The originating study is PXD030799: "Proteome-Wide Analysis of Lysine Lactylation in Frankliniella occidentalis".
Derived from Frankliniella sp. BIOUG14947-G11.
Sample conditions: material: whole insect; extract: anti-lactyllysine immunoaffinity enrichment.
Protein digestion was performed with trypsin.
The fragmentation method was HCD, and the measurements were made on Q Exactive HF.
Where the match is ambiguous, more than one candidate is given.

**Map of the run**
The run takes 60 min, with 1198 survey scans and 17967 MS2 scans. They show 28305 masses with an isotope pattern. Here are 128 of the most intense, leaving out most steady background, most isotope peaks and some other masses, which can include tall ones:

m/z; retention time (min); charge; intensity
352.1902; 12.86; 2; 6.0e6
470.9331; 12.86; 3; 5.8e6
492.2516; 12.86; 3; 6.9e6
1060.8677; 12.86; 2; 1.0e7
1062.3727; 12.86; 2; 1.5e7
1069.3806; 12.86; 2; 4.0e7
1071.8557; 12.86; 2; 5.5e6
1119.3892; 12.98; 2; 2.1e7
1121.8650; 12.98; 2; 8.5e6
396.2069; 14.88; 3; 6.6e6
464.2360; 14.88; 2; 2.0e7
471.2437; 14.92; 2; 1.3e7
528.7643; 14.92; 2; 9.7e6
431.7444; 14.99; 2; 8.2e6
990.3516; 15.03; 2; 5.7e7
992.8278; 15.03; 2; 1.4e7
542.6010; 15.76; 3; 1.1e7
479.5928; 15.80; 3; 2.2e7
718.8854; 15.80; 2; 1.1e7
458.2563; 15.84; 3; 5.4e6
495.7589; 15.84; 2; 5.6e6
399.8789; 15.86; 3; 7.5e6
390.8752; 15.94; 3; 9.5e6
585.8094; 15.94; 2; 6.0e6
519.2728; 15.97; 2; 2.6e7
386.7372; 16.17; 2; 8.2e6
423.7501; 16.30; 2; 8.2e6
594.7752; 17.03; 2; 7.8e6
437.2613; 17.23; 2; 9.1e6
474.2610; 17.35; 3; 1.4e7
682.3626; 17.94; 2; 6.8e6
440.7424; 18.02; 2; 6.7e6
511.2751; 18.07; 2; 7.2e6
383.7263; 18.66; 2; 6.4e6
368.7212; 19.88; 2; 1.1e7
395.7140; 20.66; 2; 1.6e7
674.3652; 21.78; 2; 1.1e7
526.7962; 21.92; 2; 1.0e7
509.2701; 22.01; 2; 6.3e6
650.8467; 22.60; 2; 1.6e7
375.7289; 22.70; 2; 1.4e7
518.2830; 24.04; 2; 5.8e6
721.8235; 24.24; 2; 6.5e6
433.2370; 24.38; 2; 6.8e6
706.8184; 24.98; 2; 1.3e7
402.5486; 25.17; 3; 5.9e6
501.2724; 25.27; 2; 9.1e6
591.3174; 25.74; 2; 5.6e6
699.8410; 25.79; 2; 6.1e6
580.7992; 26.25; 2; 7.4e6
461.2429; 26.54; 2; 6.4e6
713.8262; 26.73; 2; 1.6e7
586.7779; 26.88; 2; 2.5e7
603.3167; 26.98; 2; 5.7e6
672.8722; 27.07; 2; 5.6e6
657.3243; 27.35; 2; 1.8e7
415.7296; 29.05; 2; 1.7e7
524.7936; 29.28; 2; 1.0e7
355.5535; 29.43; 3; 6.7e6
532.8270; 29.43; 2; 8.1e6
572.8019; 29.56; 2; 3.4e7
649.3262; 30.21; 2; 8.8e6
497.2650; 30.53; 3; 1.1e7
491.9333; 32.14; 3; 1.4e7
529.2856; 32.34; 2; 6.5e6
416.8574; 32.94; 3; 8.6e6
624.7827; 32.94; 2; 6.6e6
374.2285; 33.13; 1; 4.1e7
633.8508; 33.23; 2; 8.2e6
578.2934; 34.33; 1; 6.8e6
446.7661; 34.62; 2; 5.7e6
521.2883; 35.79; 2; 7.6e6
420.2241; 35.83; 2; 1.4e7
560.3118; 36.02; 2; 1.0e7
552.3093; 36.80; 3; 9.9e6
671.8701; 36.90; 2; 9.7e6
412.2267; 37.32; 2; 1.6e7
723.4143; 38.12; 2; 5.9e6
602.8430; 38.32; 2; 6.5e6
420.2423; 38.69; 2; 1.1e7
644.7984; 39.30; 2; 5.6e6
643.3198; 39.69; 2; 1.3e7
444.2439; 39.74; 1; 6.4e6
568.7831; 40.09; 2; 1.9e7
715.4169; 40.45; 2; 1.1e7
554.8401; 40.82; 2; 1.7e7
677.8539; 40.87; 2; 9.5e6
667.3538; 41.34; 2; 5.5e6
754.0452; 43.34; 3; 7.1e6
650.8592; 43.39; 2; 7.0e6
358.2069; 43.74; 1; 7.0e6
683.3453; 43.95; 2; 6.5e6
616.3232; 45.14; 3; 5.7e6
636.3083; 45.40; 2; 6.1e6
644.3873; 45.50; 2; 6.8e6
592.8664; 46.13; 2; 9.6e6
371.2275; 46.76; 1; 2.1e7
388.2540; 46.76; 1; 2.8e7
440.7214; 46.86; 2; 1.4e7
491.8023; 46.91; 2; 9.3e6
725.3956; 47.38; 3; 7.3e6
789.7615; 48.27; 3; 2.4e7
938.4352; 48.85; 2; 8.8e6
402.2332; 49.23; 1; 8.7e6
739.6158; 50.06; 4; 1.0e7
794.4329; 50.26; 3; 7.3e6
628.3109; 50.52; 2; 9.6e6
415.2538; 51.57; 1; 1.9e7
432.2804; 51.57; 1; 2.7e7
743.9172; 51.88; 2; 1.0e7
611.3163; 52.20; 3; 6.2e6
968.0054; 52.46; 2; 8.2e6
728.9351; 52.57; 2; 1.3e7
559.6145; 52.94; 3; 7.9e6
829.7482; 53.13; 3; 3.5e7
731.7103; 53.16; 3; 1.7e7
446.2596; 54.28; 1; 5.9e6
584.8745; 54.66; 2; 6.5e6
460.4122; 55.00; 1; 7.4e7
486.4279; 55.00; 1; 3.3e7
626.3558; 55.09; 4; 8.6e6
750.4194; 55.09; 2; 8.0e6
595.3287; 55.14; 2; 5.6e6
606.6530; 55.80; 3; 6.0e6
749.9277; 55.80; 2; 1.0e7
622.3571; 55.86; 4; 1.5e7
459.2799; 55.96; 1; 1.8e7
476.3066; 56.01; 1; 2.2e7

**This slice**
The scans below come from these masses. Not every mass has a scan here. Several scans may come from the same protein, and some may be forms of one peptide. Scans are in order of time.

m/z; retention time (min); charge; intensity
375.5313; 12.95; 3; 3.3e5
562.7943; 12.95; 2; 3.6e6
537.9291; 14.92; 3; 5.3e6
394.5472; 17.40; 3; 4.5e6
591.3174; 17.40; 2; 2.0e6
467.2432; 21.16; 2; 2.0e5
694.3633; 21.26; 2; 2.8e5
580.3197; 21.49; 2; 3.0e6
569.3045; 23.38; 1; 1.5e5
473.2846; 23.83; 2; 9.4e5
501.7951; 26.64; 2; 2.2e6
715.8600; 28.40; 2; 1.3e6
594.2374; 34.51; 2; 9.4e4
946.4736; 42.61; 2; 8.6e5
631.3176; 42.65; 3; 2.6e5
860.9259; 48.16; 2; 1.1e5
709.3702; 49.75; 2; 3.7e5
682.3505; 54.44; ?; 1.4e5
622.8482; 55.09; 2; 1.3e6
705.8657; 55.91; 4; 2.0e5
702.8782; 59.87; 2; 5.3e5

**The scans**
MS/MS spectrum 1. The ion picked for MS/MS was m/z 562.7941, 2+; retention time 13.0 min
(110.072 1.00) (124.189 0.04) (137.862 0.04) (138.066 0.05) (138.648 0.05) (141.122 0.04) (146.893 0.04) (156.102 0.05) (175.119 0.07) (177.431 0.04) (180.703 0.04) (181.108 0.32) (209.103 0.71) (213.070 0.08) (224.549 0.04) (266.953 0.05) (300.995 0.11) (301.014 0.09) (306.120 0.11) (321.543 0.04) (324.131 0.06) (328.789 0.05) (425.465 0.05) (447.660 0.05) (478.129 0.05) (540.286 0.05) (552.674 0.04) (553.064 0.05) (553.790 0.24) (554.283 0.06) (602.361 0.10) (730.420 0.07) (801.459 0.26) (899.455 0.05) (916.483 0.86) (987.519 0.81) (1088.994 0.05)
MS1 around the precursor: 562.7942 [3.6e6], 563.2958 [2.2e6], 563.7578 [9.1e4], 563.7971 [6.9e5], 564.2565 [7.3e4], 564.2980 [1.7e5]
Peptide: HADAQK[+72.0211]NLR (high)
From: Myosin heavy chain, muscle isoform X3 (LOC113201709, A0A9C6X1S5, Frankliniella occidentalis)
Matched peaks:
| m/z | ion |
|---|---|
| 175.119 | y1 |
| 602.361 | y4 |
| 730.420 | y5 |
| 801.459 | y6 |
| 916.483 | y7 |
| 987.519 | y8 |
| 209.103 | b2 |
| 324.131 | b3 |
| 899.455 | y7-NH3 |
| 306.120 | b3-H2O |
| 181.108 | a2 |
| 553.790 | p-H2O(2+) |
| 554.283 | p-NH3(2+) |
| 110.072 | imm H |

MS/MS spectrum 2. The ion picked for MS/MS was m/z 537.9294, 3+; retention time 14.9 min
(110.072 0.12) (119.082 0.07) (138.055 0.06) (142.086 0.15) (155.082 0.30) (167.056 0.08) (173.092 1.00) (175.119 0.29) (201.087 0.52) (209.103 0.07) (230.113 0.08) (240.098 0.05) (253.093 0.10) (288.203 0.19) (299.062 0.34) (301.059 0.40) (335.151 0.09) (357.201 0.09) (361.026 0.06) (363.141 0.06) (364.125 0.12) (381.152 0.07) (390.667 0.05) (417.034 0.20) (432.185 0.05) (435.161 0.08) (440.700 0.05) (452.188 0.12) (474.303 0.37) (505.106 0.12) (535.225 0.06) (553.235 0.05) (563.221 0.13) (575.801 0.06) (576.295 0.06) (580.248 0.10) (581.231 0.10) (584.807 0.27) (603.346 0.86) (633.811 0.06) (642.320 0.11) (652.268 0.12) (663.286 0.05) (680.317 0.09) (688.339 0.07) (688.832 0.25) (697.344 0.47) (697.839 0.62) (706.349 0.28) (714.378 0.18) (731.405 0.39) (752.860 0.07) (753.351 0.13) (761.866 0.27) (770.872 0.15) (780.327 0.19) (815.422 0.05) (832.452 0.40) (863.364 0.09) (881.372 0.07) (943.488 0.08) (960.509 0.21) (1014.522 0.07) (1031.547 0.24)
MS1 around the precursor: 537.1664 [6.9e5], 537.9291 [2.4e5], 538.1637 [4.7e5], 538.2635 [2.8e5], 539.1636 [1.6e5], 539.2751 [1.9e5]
Peptide: AEQDHAQTQEK[+58.0055]LR (moderate)
From: Myosin heavy chain, muscle isoform X3 (LOC113201709, A0A9C6X1S5, Frankliniella occidentalis), if the peptide is right
Matched peaks:
| m/z | ion |
|---|---|
| 175.119 | y1 |
| 288.203 | y2 |
| 474.303 | y3 |
| 603.346 | y4 |
| 731.405 | y5 |
| 832.452 | y6 |
| 960.509 | y7 |
| 1031.547 | y8 |
| 584.807 | y9(2+) |
| 642.320 | y10(2+) |
| 706.349 | y11(2+) |
| 770.872 | y12(2+) |
| 201.087 | b2 |
| 581.231 | b5 |
| 652.268 | b6 |
| 780.327 | b7 |
| 390.667 | b7(2+) |
| 881.372 | b8 |
| 714.378 | y5-NH3 |
| 357.201 | y5-H2O(2+) |
| 815.422 | y6-NH3 |
| 943.488 | y7-NH3 |
| 1014.522 | y8-NH3 |
| 575.801 | y9-H2O(2+) |
| 576.295 | y9-NH3(2+) |
| 633.811 | y10-NH3(2+) |
| 697.344 | y11-H2O(2+) |
| 697.839 | y11-NH3(2+) |
| 761.866 | y12-H2O(2+) |
| 563.221 | b5-H2O |
| 863.364 | b8-H2O |
| 432.185 | b8-H2O(2+) |
| 173.092 | a2 |
| 553.235 | a5 |
| 209.103 | internal HA |
| 230.113 | internal QT |
| 253.093 | internal DH |
| 381.152 | internal QDH |
| 452.188 | internal QDHA |
| 110.072 | imm H |

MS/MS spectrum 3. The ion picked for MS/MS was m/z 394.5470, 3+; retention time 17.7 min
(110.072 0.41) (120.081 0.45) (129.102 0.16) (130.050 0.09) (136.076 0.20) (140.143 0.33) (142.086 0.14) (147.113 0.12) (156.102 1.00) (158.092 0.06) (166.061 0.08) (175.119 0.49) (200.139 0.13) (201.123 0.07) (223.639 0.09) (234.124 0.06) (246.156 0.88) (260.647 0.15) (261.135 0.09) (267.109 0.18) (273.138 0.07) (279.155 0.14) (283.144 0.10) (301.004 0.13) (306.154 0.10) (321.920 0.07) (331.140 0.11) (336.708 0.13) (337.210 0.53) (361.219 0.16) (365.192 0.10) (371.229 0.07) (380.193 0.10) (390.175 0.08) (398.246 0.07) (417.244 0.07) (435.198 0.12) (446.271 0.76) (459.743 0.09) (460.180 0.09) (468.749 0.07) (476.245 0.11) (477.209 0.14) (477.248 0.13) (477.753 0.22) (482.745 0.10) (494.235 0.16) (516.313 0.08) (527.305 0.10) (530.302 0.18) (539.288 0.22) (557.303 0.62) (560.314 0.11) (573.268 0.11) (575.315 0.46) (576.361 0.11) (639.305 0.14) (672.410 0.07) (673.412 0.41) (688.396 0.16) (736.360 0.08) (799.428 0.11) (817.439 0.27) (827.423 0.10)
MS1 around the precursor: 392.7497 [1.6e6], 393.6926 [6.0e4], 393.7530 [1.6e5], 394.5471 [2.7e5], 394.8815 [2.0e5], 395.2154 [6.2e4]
Peptide: NIHEIEK[+72.0211]AR (high)
From: Myosin heavy chain, muscle isoform X3 (LOC113201709, A0A9C6X1S5, Frankliniella occidentalis)
Matched peaks:
| m/z | ion |
|---|---|
| 175.119 | y1 |
| 246.156 | y2 |
| 446.271 | y3 |
| 223.639 | y3(2+) |
| 575.315 | y4 |
| 688.396 | y5 |
| 817.439 | y6 |
| 477.753 | y7(2+) |
| 365.192 | b3 |
| 494.235 | b4 |
| 736.360 | b6 |
| 158.092 | y1-NH3 |
| 557.303 | y4-H2O |
| 279.155 | y4-H2O(2+) |
| 799.428 | y6-H2O |
| 477.209 | b4-NH3 |
| 200.139 | a2 |
| 267.109 | internal HE |
| 380.193 | internal IHE |
| 110.072 | imm H |

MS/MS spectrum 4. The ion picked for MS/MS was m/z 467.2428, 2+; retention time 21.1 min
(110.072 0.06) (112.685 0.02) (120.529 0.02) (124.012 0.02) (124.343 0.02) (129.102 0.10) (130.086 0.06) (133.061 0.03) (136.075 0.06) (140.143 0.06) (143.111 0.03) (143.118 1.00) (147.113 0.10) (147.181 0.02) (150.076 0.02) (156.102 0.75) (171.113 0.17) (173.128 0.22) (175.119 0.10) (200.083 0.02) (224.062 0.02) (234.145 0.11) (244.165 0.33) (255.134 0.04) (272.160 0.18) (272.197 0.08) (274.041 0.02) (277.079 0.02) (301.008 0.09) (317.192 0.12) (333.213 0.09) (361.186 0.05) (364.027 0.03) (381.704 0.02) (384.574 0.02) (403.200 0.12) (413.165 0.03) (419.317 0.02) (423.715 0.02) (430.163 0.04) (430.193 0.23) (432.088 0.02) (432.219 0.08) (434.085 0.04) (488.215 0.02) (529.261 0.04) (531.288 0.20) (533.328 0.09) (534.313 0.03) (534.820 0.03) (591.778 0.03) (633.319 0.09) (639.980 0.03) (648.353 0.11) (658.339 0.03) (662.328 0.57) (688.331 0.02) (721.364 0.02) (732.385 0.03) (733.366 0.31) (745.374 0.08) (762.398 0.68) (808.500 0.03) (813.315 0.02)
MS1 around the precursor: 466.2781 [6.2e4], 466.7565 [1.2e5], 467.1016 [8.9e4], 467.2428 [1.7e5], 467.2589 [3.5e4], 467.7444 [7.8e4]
Peptide: K[+72.0211]AMVDAAR (high)
From: Myosin heavy chain, muscle isoform X3 (LOC113201709, A0A9C6X1S5, Frankliniella occidentalis)
Matched peaks:
| m/z | ion |
|---|---|
| 175.119 | y1 |
| 317.192 | y3 |
| 432.219 | y4 |
| 531.288 | y5 |
| 662.328 | y6 |
| 733.366 | y7 |
| 272.160 | b2 |
| 403.200 | b3 |
| 688.331 | b6 |
| 255.134 | b2-NH3 |
| 173.128 | a1 |
| 244.165 | a2 |

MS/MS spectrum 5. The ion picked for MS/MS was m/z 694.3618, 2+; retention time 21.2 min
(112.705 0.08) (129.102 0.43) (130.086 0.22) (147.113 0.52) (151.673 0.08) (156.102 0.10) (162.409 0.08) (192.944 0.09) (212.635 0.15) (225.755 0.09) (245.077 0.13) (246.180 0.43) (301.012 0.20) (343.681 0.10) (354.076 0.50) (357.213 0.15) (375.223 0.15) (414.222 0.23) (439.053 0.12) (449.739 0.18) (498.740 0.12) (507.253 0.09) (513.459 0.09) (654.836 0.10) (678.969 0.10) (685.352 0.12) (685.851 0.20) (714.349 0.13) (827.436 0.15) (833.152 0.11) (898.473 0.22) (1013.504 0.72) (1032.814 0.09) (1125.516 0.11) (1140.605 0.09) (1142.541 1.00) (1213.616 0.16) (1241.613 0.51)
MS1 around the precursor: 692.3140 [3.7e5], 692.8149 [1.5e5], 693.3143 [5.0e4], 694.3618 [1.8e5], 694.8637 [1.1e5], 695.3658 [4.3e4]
Peptide: RENK[+72.0211]NLADEVK (moderate)
From: Myosin heavy chain, muscle isoform X3 (LOC113201709, A0A9C6X1S5, Frankliniella occidentalis), if the peptide is right
Matched peaks:
| m/z | ion |
|---|---|
| 147.113 | y1 |
| 246.180 | y2 |
| 375.223 | y3 |
| 714.349 | b5 |
| 827.436 | b6 |
| 414.222 | b6(2+) |
| 898.473 | b7 |
| 449.739 | b7(2+) |
| 1013.504 | b8 |
| 507.253 | b8(2+) |
| 1142.541 | b9 |
| 1241.613 | b10 |
| 129.102 | y1-H2O |
| 130.086 | y1-NH3 |
| 357.213 | y3-H2O |
| 498.740 | b8-NH3(2+) |
| 1125.516 | b9-NH3 |
| 1213.616 | a10 |
| 685.352 | p-H2O(2+) |
| 685.851 | p-NH3(2+) |
| 245.077 | internal DE |

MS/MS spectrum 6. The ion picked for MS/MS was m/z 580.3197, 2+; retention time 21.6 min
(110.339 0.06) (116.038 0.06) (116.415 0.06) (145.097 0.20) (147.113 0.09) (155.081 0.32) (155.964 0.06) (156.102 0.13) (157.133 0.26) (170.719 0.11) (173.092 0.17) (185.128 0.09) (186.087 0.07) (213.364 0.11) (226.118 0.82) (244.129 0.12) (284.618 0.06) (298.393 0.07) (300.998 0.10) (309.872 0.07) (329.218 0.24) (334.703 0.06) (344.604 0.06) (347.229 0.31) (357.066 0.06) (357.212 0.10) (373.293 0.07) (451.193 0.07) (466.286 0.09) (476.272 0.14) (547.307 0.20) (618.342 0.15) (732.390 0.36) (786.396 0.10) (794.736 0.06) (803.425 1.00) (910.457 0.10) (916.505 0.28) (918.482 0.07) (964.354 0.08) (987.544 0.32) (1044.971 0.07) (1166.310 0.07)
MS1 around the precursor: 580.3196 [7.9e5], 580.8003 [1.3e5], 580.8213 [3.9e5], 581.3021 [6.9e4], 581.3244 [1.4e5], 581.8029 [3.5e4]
Peptide: ATAIANAAEK[+72.0211]K (high)
From: Myosin heavy chain, muscle isoform X3 (LOC113201709, A0A9C6X1S5, Frankliniella occidentalis)
Matched peaks:
| m/z | ion |
|---|---|
| 147.113 | y1 |
| 347.229 | y2 |
| 476.272 | y3 |
| 547.307 | y4 |
| 618.342 | y5 |
| 732.390 | y6 |
| 803.425 | y7 |
| 916.505 | y8 |
| 987.544 | y9 |
| 173.092 | b2 |
| 244.129 | b3 |
| 357.212 | b4 |
| 329.218 | y2-H2O |
| 786.396 | y7-NH3 |
| 155.081 | b2-H2O |
| 226.118 | b3-H2O |
| 145.097 | a2 |
| 157.133 | internal AI-CO |
| 185.128 | internal AI |
| 186.087 | internal AN |

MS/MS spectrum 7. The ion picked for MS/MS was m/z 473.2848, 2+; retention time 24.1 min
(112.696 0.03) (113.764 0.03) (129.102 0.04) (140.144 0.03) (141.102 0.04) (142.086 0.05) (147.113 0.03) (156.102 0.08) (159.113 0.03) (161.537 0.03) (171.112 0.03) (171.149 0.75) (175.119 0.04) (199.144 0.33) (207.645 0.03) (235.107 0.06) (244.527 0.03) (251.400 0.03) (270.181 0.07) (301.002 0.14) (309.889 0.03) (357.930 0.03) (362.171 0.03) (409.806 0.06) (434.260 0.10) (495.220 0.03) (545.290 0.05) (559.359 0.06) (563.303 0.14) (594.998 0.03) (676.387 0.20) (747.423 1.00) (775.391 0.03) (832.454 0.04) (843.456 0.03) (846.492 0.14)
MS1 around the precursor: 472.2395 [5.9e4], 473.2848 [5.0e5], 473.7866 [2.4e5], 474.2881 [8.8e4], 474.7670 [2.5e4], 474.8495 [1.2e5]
Peptide: VVALEK[+58.0055]TK (moderate)
From: Myosin heavy chain, muscle isoform X3 (LOC113201709, A0A9C6X1S5, Frankliniella occidentalis), if the peptide is right
Matched peaks:
| m/z | ion |
|---|---|
| 147.113 | y1 |
| 434.260 | y3 |
| 563.303 | y4 |
| 676.387 | y5 |
| 747.423 | y6 |
| 846.492 | y7 |
| 199.144 | b2 |
| 270.181 | b3 |
| 129.102 | y1-H2O |
| 545.290 | y4-H2O |
| 171.149 | a2 |
| 171.112 | internal VA |

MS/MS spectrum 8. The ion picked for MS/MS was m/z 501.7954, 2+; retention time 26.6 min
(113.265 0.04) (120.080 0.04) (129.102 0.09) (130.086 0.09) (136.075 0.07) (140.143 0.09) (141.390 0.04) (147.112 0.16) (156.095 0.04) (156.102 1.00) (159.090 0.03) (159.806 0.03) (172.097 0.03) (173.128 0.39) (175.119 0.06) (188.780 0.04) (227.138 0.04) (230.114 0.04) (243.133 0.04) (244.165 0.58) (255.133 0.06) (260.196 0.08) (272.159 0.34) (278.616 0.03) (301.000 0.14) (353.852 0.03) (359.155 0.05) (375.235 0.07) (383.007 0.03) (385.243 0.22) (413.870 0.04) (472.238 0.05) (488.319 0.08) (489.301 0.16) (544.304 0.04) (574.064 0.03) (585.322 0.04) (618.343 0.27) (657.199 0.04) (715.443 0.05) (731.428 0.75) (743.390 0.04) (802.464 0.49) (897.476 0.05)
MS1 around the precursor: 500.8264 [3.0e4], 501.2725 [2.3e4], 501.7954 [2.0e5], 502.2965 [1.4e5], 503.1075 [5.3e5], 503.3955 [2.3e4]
Peptide: K[+72.0211]ALETQIK (moderate)
From: Myosin heavy chain, muscle isoform X3 (LOC113201709, A0A9C6X1S5, Frankliniella occidentalis), if the peptide is right
Matched peaks:
| m/z | ion |
|---|---|
| 147.112 | y1 |
| 260.196 | y2 |
| 489.301 | y4 |
| 618.343 | y5 |
| 731.428 | y6 |
| 802.464 | y7 |
| 272.159 | b2 |
| 385.243 | b3 |
| 743.390 | b6 |
| 129.102 | y1-H2O |
| 130.086 | y1-NH3 |
| 255.133 | b2-NH3 |
| 173.128 | a1 |
| 244.165 | a2 |
| 230.114 | internal TQ |
| 243.133 | internal LE |
| 359.155 | internal ETQ |
| 472.238 | internal LETQ |

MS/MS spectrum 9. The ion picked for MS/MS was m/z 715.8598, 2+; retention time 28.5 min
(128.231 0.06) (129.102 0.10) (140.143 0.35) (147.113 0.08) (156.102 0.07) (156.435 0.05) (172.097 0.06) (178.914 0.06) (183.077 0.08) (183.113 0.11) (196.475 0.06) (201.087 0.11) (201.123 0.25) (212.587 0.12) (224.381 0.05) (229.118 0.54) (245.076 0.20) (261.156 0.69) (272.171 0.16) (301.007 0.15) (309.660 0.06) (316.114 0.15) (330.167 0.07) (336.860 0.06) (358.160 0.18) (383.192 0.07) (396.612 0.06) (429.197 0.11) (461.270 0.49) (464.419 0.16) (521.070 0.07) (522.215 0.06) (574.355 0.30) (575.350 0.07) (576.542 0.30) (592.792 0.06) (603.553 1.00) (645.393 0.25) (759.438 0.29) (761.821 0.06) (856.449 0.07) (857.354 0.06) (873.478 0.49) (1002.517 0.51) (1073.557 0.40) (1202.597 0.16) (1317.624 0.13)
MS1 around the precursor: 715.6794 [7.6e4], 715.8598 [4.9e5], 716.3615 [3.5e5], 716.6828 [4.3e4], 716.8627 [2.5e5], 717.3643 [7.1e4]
Peptide: LDEAENNALK[+72.0211]GGK (high)
From: Myosin heavy chain, muscle isoform X3 (LOC113201709, A0A9C6X1S5, Frankliniella occidentalis)
Matched peaks:
| m/z | ion |
|---|---|
| 147.113 | y1 |
| 261.156 | y3 |
| 461.270 | y4 |
| 574.355 | y5 |
| 645.393 | y6 |
| 759.438 | y7 |
| 873.478 | y8 |
| 1002.517 | y9 |
| 1073.557 | y10 |
| 1202.597 | y11 |
| 1317.624 | y12 |
| 229.118 | b2 |
| 358.160 | b3 |
| 429.197 | b4 |
| 129.102 | y1-H2O |
| 856.449 | y8-NH3 |
| 592.792 | y11-H2O(2+) |
| 201.123 | a2 |
| 330.167 | a3 |
| 183.077 | internal EA-H2O |
| 201.087 | internal EA |
| 245.076 | internal DE |
| 316.114 | internal DEA |

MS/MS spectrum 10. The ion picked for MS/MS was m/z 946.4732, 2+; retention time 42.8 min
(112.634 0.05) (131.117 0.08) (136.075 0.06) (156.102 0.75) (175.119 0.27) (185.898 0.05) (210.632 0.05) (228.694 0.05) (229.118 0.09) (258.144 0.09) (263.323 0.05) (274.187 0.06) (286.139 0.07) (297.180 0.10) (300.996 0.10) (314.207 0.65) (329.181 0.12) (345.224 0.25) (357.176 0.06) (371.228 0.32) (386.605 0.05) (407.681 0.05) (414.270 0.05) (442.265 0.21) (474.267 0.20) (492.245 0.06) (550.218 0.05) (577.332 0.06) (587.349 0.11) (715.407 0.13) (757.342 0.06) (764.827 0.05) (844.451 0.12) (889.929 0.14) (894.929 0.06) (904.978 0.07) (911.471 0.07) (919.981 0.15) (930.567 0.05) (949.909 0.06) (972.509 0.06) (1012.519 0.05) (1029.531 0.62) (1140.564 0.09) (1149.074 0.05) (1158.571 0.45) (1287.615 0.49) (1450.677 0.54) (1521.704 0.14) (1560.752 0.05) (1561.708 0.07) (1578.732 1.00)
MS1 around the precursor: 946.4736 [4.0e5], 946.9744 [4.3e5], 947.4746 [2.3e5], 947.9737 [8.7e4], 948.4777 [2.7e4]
Peptide: LK[+72.0211]GAYEEGQEQLEAVR (high)
From: Myosin heavy chain, muscle isoform X3 (LOC113201709, A0A9C6X1S5, Frankliniella occidentalis)
Matched peaks:
| m/z | ion |
|---|---|
| 175.119 | y1 |
| 274.187 | y2 |
| 345.224 | y3 |
| 474.267 | y4 |
| 587.349 | y5 |
| 715.407 | y6 |
| 844.451 | y7 |
| 972.509 | y8 |
| 1029.531 | y9 |
| 1158.571 | y10 |
| 1287.615 | y11 |
| 1450.677 | y12 |
| 1521.704 | y13 |
| 1578.732 | y14 |
| 889.929 | y15(2+) |
| 314.207 | b2 |
| 371.228 | b3 |
| 442.265 | b4 |
| 1140.564 | y10-H2O |
| 1561.708 | y14-NH3 |
| 297.180 | b2-NH3 |
| 414.270 | a4 |
| 258.144 | internal K[+72.0211]G |
| 329.181 | internal K[+72.0211]GA |
| 492.245 | internal K[+72.0211]GAY |
| 136.075 | imm Y |

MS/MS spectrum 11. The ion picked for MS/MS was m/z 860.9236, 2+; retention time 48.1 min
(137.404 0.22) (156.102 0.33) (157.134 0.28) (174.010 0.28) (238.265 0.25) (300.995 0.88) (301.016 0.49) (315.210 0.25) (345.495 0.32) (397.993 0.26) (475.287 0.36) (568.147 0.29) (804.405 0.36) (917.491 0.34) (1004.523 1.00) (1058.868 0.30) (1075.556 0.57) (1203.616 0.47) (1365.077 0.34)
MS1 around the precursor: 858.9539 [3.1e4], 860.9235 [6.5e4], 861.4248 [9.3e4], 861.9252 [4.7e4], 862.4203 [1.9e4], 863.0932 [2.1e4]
Peptide: ALDSMQASLEAEAK[+72.0211]GK (very low) / ALDSMQASLEAEAKGK[+72.0211] (very low)
From: Myosin heavy chain, muscle isoform X3 (LOC113201709, A0A9C6X1S5, Frankliniella occidentalis), if the peptide is right
Matched peaks (first sequence):
| m/z | ion |
|---|---|
| 475.287 | y4 |
| 804.405 | y7 |
| 917.491 | y8 |
| 1004.523 | y9 |
| 1075.556 | y10 |
| 1203.616 | y11 |
| 157.134 | a2 |

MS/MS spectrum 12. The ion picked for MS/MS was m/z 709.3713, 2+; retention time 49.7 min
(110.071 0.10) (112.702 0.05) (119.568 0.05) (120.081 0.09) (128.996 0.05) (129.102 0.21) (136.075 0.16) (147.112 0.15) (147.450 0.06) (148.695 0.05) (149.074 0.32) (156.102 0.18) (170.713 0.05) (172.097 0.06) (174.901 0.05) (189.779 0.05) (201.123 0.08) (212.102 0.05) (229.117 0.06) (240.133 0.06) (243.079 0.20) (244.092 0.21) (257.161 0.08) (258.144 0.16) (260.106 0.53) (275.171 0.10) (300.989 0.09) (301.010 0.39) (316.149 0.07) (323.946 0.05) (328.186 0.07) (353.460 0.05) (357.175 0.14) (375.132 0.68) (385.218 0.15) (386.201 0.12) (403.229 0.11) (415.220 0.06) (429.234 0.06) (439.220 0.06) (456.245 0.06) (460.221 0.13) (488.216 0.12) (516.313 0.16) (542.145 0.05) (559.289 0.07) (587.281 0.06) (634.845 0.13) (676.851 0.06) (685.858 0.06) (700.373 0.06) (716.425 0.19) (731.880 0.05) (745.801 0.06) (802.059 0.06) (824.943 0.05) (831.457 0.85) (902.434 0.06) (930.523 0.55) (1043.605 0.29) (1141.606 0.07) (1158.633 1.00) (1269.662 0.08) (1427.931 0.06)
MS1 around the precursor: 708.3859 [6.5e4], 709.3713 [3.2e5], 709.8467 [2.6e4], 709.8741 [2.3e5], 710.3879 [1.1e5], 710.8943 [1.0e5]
Peptide: MQDLVDK[+72.0211]LQQK (high)
From: Myosin heavy chain, muscle isoform X3 (LOC113201709, A0A9C6X1S5, Frankliniella occidentalis)
Matched peaks:
| m/z | ion |
|---|---|
| 147.112 | y1 |
| 275.171 | y2 |
| 403.229 | y3 |
| 516.313 | y4 |
| 716.425 | y5 |
| 831.457 | y6 |
| 930.523 | y7 |
| 1043.605 | y8 |
| 1158.633 | y9 |
| 260.106 | b2 |
| 375.132 | b3 |
| 488.216 | b4 |
| 587.281 | b5 |
| 902.434 | b7 |
| 129.102 | y1-H2O |
| 257.161 | y2-H2O |
| 258.144 | y2-NH3 |
| 385.218 | y3-H2O |
| 386.201 | y3-NH3 |
| 1141.606 | y9-NH3 |
| 1269.662 | y10-NH3 |
| 634.845 | y10-H2O(2+) |
| 243.079 | b2-NH3 |
| 460.221 | a4 |
| 559.289 | a5 |
| 201.123 | internal DL-CO |
| 229.117 | internal DL |
| 244.092 | internal QD |
| 316.149 | internal DK[+72.0211] |
| 328.186 | internal DLV |
| 357.175 | internal QDL |
| 415.220 | internal VDK[+72.0211] |
| 429.234 | internal DK[+72.0211]L |
| 456.245 | internal QDLV |

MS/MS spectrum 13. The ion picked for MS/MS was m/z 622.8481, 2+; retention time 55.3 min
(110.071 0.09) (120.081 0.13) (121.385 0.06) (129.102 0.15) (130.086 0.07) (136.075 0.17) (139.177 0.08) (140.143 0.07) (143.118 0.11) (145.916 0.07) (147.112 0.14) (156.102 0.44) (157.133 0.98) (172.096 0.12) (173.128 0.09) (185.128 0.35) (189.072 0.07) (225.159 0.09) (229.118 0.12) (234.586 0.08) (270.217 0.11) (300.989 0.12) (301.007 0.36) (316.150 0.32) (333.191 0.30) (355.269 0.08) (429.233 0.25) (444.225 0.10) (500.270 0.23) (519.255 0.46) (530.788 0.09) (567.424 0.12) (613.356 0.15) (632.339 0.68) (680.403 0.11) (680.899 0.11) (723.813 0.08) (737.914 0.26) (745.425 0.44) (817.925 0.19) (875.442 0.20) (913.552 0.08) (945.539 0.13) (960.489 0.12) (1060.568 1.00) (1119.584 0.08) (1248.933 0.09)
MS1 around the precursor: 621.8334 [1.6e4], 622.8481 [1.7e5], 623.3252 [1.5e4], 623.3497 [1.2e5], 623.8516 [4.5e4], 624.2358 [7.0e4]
Peptide: AIDK[+72.0211]IIGEWK (high)
From: Myosin heavy chain, muscle isoform X3 (LOC113201709, A0A9C6X1S5, Frankliniella occidentalis)
Matched peaks:
| m/z | ion |
|---|---|
| 147.112 | y1 |
| 333.191 | y2 |
| 519.255 | y4 |
| 632.339 | y5 |
| 745.425 | y6 |
| 945.539 | y7 |
| 1060.568 | y8 |
| 530.788 | y8(2+) |
| 185.128 | b2 |
| 500.270 | b4 |
| 613.356 | b5 |
| 129.102 | y1-H2O |
| 130.086 | y1-NH3 |
| 444.225 | y3-H2O |
| 157.133 | a2 |
| 229.118 | internal ID |
| 316.150 | internal DK[+72.0211] |
| 429.233 | internal IDK[+72.0211] |

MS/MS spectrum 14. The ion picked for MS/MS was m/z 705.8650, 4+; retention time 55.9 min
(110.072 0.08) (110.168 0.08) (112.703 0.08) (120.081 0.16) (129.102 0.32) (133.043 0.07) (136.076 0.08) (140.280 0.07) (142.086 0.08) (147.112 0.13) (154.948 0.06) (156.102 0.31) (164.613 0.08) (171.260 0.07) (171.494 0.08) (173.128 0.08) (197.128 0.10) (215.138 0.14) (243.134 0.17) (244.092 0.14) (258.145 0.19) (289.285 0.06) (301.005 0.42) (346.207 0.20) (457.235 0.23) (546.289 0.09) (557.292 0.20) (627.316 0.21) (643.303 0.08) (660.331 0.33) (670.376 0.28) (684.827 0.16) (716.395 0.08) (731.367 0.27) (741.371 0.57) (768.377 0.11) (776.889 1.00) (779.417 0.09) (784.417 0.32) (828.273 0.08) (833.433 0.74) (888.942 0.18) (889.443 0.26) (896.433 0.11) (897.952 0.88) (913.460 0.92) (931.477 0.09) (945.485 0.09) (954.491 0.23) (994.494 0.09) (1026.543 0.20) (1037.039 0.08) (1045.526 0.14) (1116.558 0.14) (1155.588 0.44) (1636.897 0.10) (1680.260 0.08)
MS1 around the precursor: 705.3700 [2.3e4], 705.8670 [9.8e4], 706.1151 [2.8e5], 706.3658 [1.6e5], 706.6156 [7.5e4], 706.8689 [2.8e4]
Peptide: KLEADINELEIALDHANK[+72.0211]ANAEAQK (high)
From: Myosin heavy chain, muscle isoform X3 (LOC113201709, A0A9C6X1S5, Frankliniella occidentalis)
Matched peaks:
| m/z | ion |
|---|---|
| 147.112 | y1 |
| 346.207 | y3 |
| 546.289 | y5 |
| 660.331 | y6 |
| 731.367 | y7 |
| 931.477 | y8 |
| 1045.526 | y9 |
| 1116.558 | y10 |
| 627.316 | y11(2+) |
| 684.827 | y12(2+) |
| 741.371 | y13(2+) |
| 776.889 | y14(2+) |
| 833.433 | y15(2+) |
| 897.952 | y16(2+) |
| 954.491 | y17(2+) |
| 557.292 | b5 |
| 670.376 | b6 |
| 784.417 | b7 |
| 913.460 | b8 |
| 457.235 | b8(2+) |
| 1026.543 | b9 |
| 1155.588 | b10 |
| 945.485 | b17(2+) |
| 129.102 | y1-H2O |
| 258.145 | y2-NH3 |
| 643.303 | y6-NH3 |
| 768.377 | y14-NH3(2+) |
| 888.942 | y16-H2O(2+) |
| 889.443 | y16-NH3(2+) |
| 896.433 | b8-NH3 |
| 1037.039 | b18-NH3(2+) |
| 215.138 | internal LE-CO |
| 243.134 | internal LE |
| 244.092 | internal NE |
| 110.072 | imm H |

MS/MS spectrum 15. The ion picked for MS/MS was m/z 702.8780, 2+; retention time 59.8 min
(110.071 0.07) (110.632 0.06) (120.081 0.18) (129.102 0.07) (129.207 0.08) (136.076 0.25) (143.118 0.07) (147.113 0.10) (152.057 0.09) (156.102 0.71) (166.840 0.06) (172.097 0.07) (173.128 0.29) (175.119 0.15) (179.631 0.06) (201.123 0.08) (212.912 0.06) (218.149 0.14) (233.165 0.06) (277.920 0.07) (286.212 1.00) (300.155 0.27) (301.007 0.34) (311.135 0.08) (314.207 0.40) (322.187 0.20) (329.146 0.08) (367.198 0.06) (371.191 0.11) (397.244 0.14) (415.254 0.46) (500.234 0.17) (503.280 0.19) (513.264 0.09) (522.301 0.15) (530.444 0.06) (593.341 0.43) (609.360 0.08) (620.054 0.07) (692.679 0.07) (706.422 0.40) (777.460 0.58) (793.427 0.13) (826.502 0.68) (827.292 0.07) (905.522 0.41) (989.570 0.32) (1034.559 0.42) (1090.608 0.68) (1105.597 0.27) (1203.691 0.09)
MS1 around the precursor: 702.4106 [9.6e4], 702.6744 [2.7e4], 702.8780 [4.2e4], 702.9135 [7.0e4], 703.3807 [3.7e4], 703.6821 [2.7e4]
Peptide: ADLAEQAIAK[+72.0211]FR (high)
From: Myosin heavy chain, muscle isoform X3 (LOC113201709, A0A9C6X1S5, Frankliniella occidentalis)
Matched peaks:
| m/z | ion |
|---|---|
| 175.119 | y1 |
| 322.187 | y2 |
| 522.301 | y3 |
| 593.341 | y4 |
| 706.422 | y5 |
| 777.460 | y6 |
| 905.522 | y7 |
| 1034.559 | y8 |
| 1105.597 | y9 |
| 300.155 | b3 |
| 371.191 | b4 |
| 500.234 | b5 |
| 311.135 | internal AEQ-H2O |
| 329.146 | internal AEQ |
| 120.081 | imm F |

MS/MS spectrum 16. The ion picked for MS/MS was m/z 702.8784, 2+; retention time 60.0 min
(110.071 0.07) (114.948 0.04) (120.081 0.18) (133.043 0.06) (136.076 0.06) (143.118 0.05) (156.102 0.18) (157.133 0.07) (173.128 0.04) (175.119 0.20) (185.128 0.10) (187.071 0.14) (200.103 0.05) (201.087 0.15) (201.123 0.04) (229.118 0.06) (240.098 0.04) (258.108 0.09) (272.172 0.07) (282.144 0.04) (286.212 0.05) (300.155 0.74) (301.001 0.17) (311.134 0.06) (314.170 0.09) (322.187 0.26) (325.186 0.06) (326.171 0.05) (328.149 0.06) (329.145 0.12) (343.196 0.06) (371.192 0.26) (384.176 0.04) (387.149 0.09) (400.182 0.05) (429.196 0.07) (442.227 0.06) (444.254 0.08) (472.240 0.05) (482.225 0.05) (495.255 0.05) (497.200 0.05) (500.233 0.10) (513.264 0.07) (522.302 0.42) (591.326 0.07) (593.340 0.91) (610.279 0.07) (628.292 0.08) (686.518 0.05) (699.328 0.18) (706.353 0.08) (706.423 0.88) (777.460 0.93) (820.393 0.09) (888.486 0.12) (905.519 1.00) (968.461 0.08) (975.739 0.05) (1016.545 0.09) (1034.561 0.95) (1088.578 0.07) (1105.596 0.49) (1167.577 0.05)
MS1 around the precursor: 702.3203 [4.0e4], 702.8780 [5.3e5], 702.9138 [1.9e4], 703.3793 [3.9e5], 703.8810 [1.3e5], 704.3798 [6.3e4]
The same precursor as scan 15 and at about the same time. Shared peaks include that scan's y2, y3, y4, y5, y6, y7, y8 and y9.
Peptide: ADLAEQAIAK[+72.0211]FR (high)
From: Myosin heavy chain, muscle isoform X3 (LOC113201709, A0A9C6X1S5, Frankliniella occidentalis)
Matched peaks:
| m/z | ion |
|---|---|
| 175.119 | y1 |
| 322.187 | y2 |
| 522.302 | y3 |
| 593.340 | y4 |
| 706.423 | y5 |
| 777.460 | y6 |
| 905.519 | y7 |
| 1034.561 | y8 |
| 1105.596 | y9 |
| 187.071 | b2 |
| 300.155 | b3 |
| 371.192 | b4 |
| 500.233 | b5 |
| 628.292 | b6 |
| 699.328 | b7 |
| 888.486 | y7-NH3 |
| 1016.545 | y8-H2O |
| 1088.578 | y9-NH3 |
| 282.144 | b3-H2O |
| 482.225 | b5-H2O |
| 610.279 | b6-H2O |
| 343.196 | a4 |
| 472.240 | a5 |
| 157.133 | internal LA-CO |
| 185.128 | internal LA |
| 200.103 | internal QA |
| 201.087 | internal AE |
| 201.123 | internal DL-CO |
| 229.118 | internal DL |
| 240.098 | internal EQ-H2O |
| 258.108 | internal EQ |
| 311.134 | internal AEQ-H2O |
| 314.170 | internal LAE |
| 329.145 | internal AEQ |
| 400.182 | internal AEQA |
| 429.196 | internal DLAE |
| 442.227 | internal LAEQ |
| 120.081 | imm F |

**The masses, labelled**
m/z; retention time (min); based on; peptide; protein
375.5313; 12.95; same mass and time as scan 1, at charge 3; HADAQK[+72.0211]NLR; Myosin heavy chain, muscle isoform X3 (A0A9C6X1S5)
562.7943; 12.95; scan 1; HADAQK[+72.0211]NLR; Myosin heavy chain, muscle isoform X3 (A0A9C6X1S5)
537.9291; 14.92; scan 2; AEQDHAQTQEK[+58.0055]LR (uncertain); Myosin heavy chain, muscle isoform X3 (A0A9C6X1S5), if the peptide is right
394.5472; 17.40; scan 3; NIHEIEK[+72.0211]AR; Myosin heavy chain, muscle isoform X3 (A0A9C6X1S5)
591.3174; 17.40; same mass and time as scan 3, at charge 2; NIHEIEK[+72.0211]AR; Myosin heavy chain, muscle isoform X3 (A0A9C6X1S5)
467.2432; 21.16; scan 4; K[+72.0211]AMVDAAR; Myosin heavy chain, muscle isoform X3 (A0A9C6X1S5)
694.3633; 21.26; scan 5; RENK[+72.0211]NLADEVK (uncertain); Myosin heavy chain, muscle isoform X3 (A0A9C6X1S5), if the peptide is right
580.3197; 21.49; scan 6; ATAIANAAEK[+72.0211]K; Myosin heavy chain, muscle isoform X3 (A0A9C6X1S5)
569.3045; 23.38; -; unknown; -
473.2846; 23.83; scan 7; VVALEK[+58.0055]TK (uncertain); Myosin heavy chain, muscle isoform X3 (A0A9C6X1S5), if the peptide is right
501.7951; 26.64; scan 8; K[+72.0211]ALETQIK (uncertain); Myosin heavy chain, muscle isoform X3 (A0A9C6X1S5), if the peptide is right
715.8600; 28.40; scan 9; LDEAENNALK[+72.0211]GGK; Myosin heavy chain, muscle isoform X3 (A0A9C6X1S5)
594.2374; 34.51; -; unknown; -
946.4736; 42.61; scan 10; LK[+72.0211]GAYEEGQEQLEAVR; Myosin heavy chain, muscle isoform X3 (A0A9C6X1S5)
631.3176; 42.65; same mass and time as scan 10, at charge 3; LK[+72.0211]GAYEEGQEQLEAVR; Myosin heavy chain, muscle isoform X3 (A0A9C6X1S5)
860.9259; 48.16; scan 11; ALDSMQASLEAEAK[+72.0211]GK (only a guess); Myosin heavy chain, muscle isoform X3 (A0A9C6X1S5), if the peptide is right
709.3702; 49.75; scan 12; MQDLVDK[+72.0211]LQQK; Myosin heavy chain, muscle isoform X3 (A0A9C6X1S5)
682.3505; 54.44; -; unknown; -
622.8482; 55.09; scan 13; AIDK[+72.0211]IIGEWK; Myosin heavy chain, muscle isoform X3 (A0A9C6X1S5)
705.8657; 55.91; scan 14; KLEADINELEIALDHANK[+72.0211]ANAEAQK; Myosin heavy chain, muscle isoform X3 (A0A9C6X1S5)
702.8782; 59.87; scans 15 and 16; ADLAEQAIAK[+72.0211]FR; Myosin heavy chain, muscle isoform X3 (A0A9C6X1S5)

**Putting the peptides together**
- Scans 1, 3, 4, 6, 9, 10, 12, 13, 14, 15 and 16: 10 peptides of Myosin heavy chain, muscle isoform X3 (LOC113201709, A0A9C6X1S5, Frankliniella occidentalis). These scans cover residues 1441-1451, 1454-1463, 1490-1505, 1528-1536, 1623-1647, 1763-1770, 1803-1815, 1839-1847, 1870-1880 and 1916-1927 of its 1968 residues. Scans 2, 5, 7, 8 and 11 may belong here too.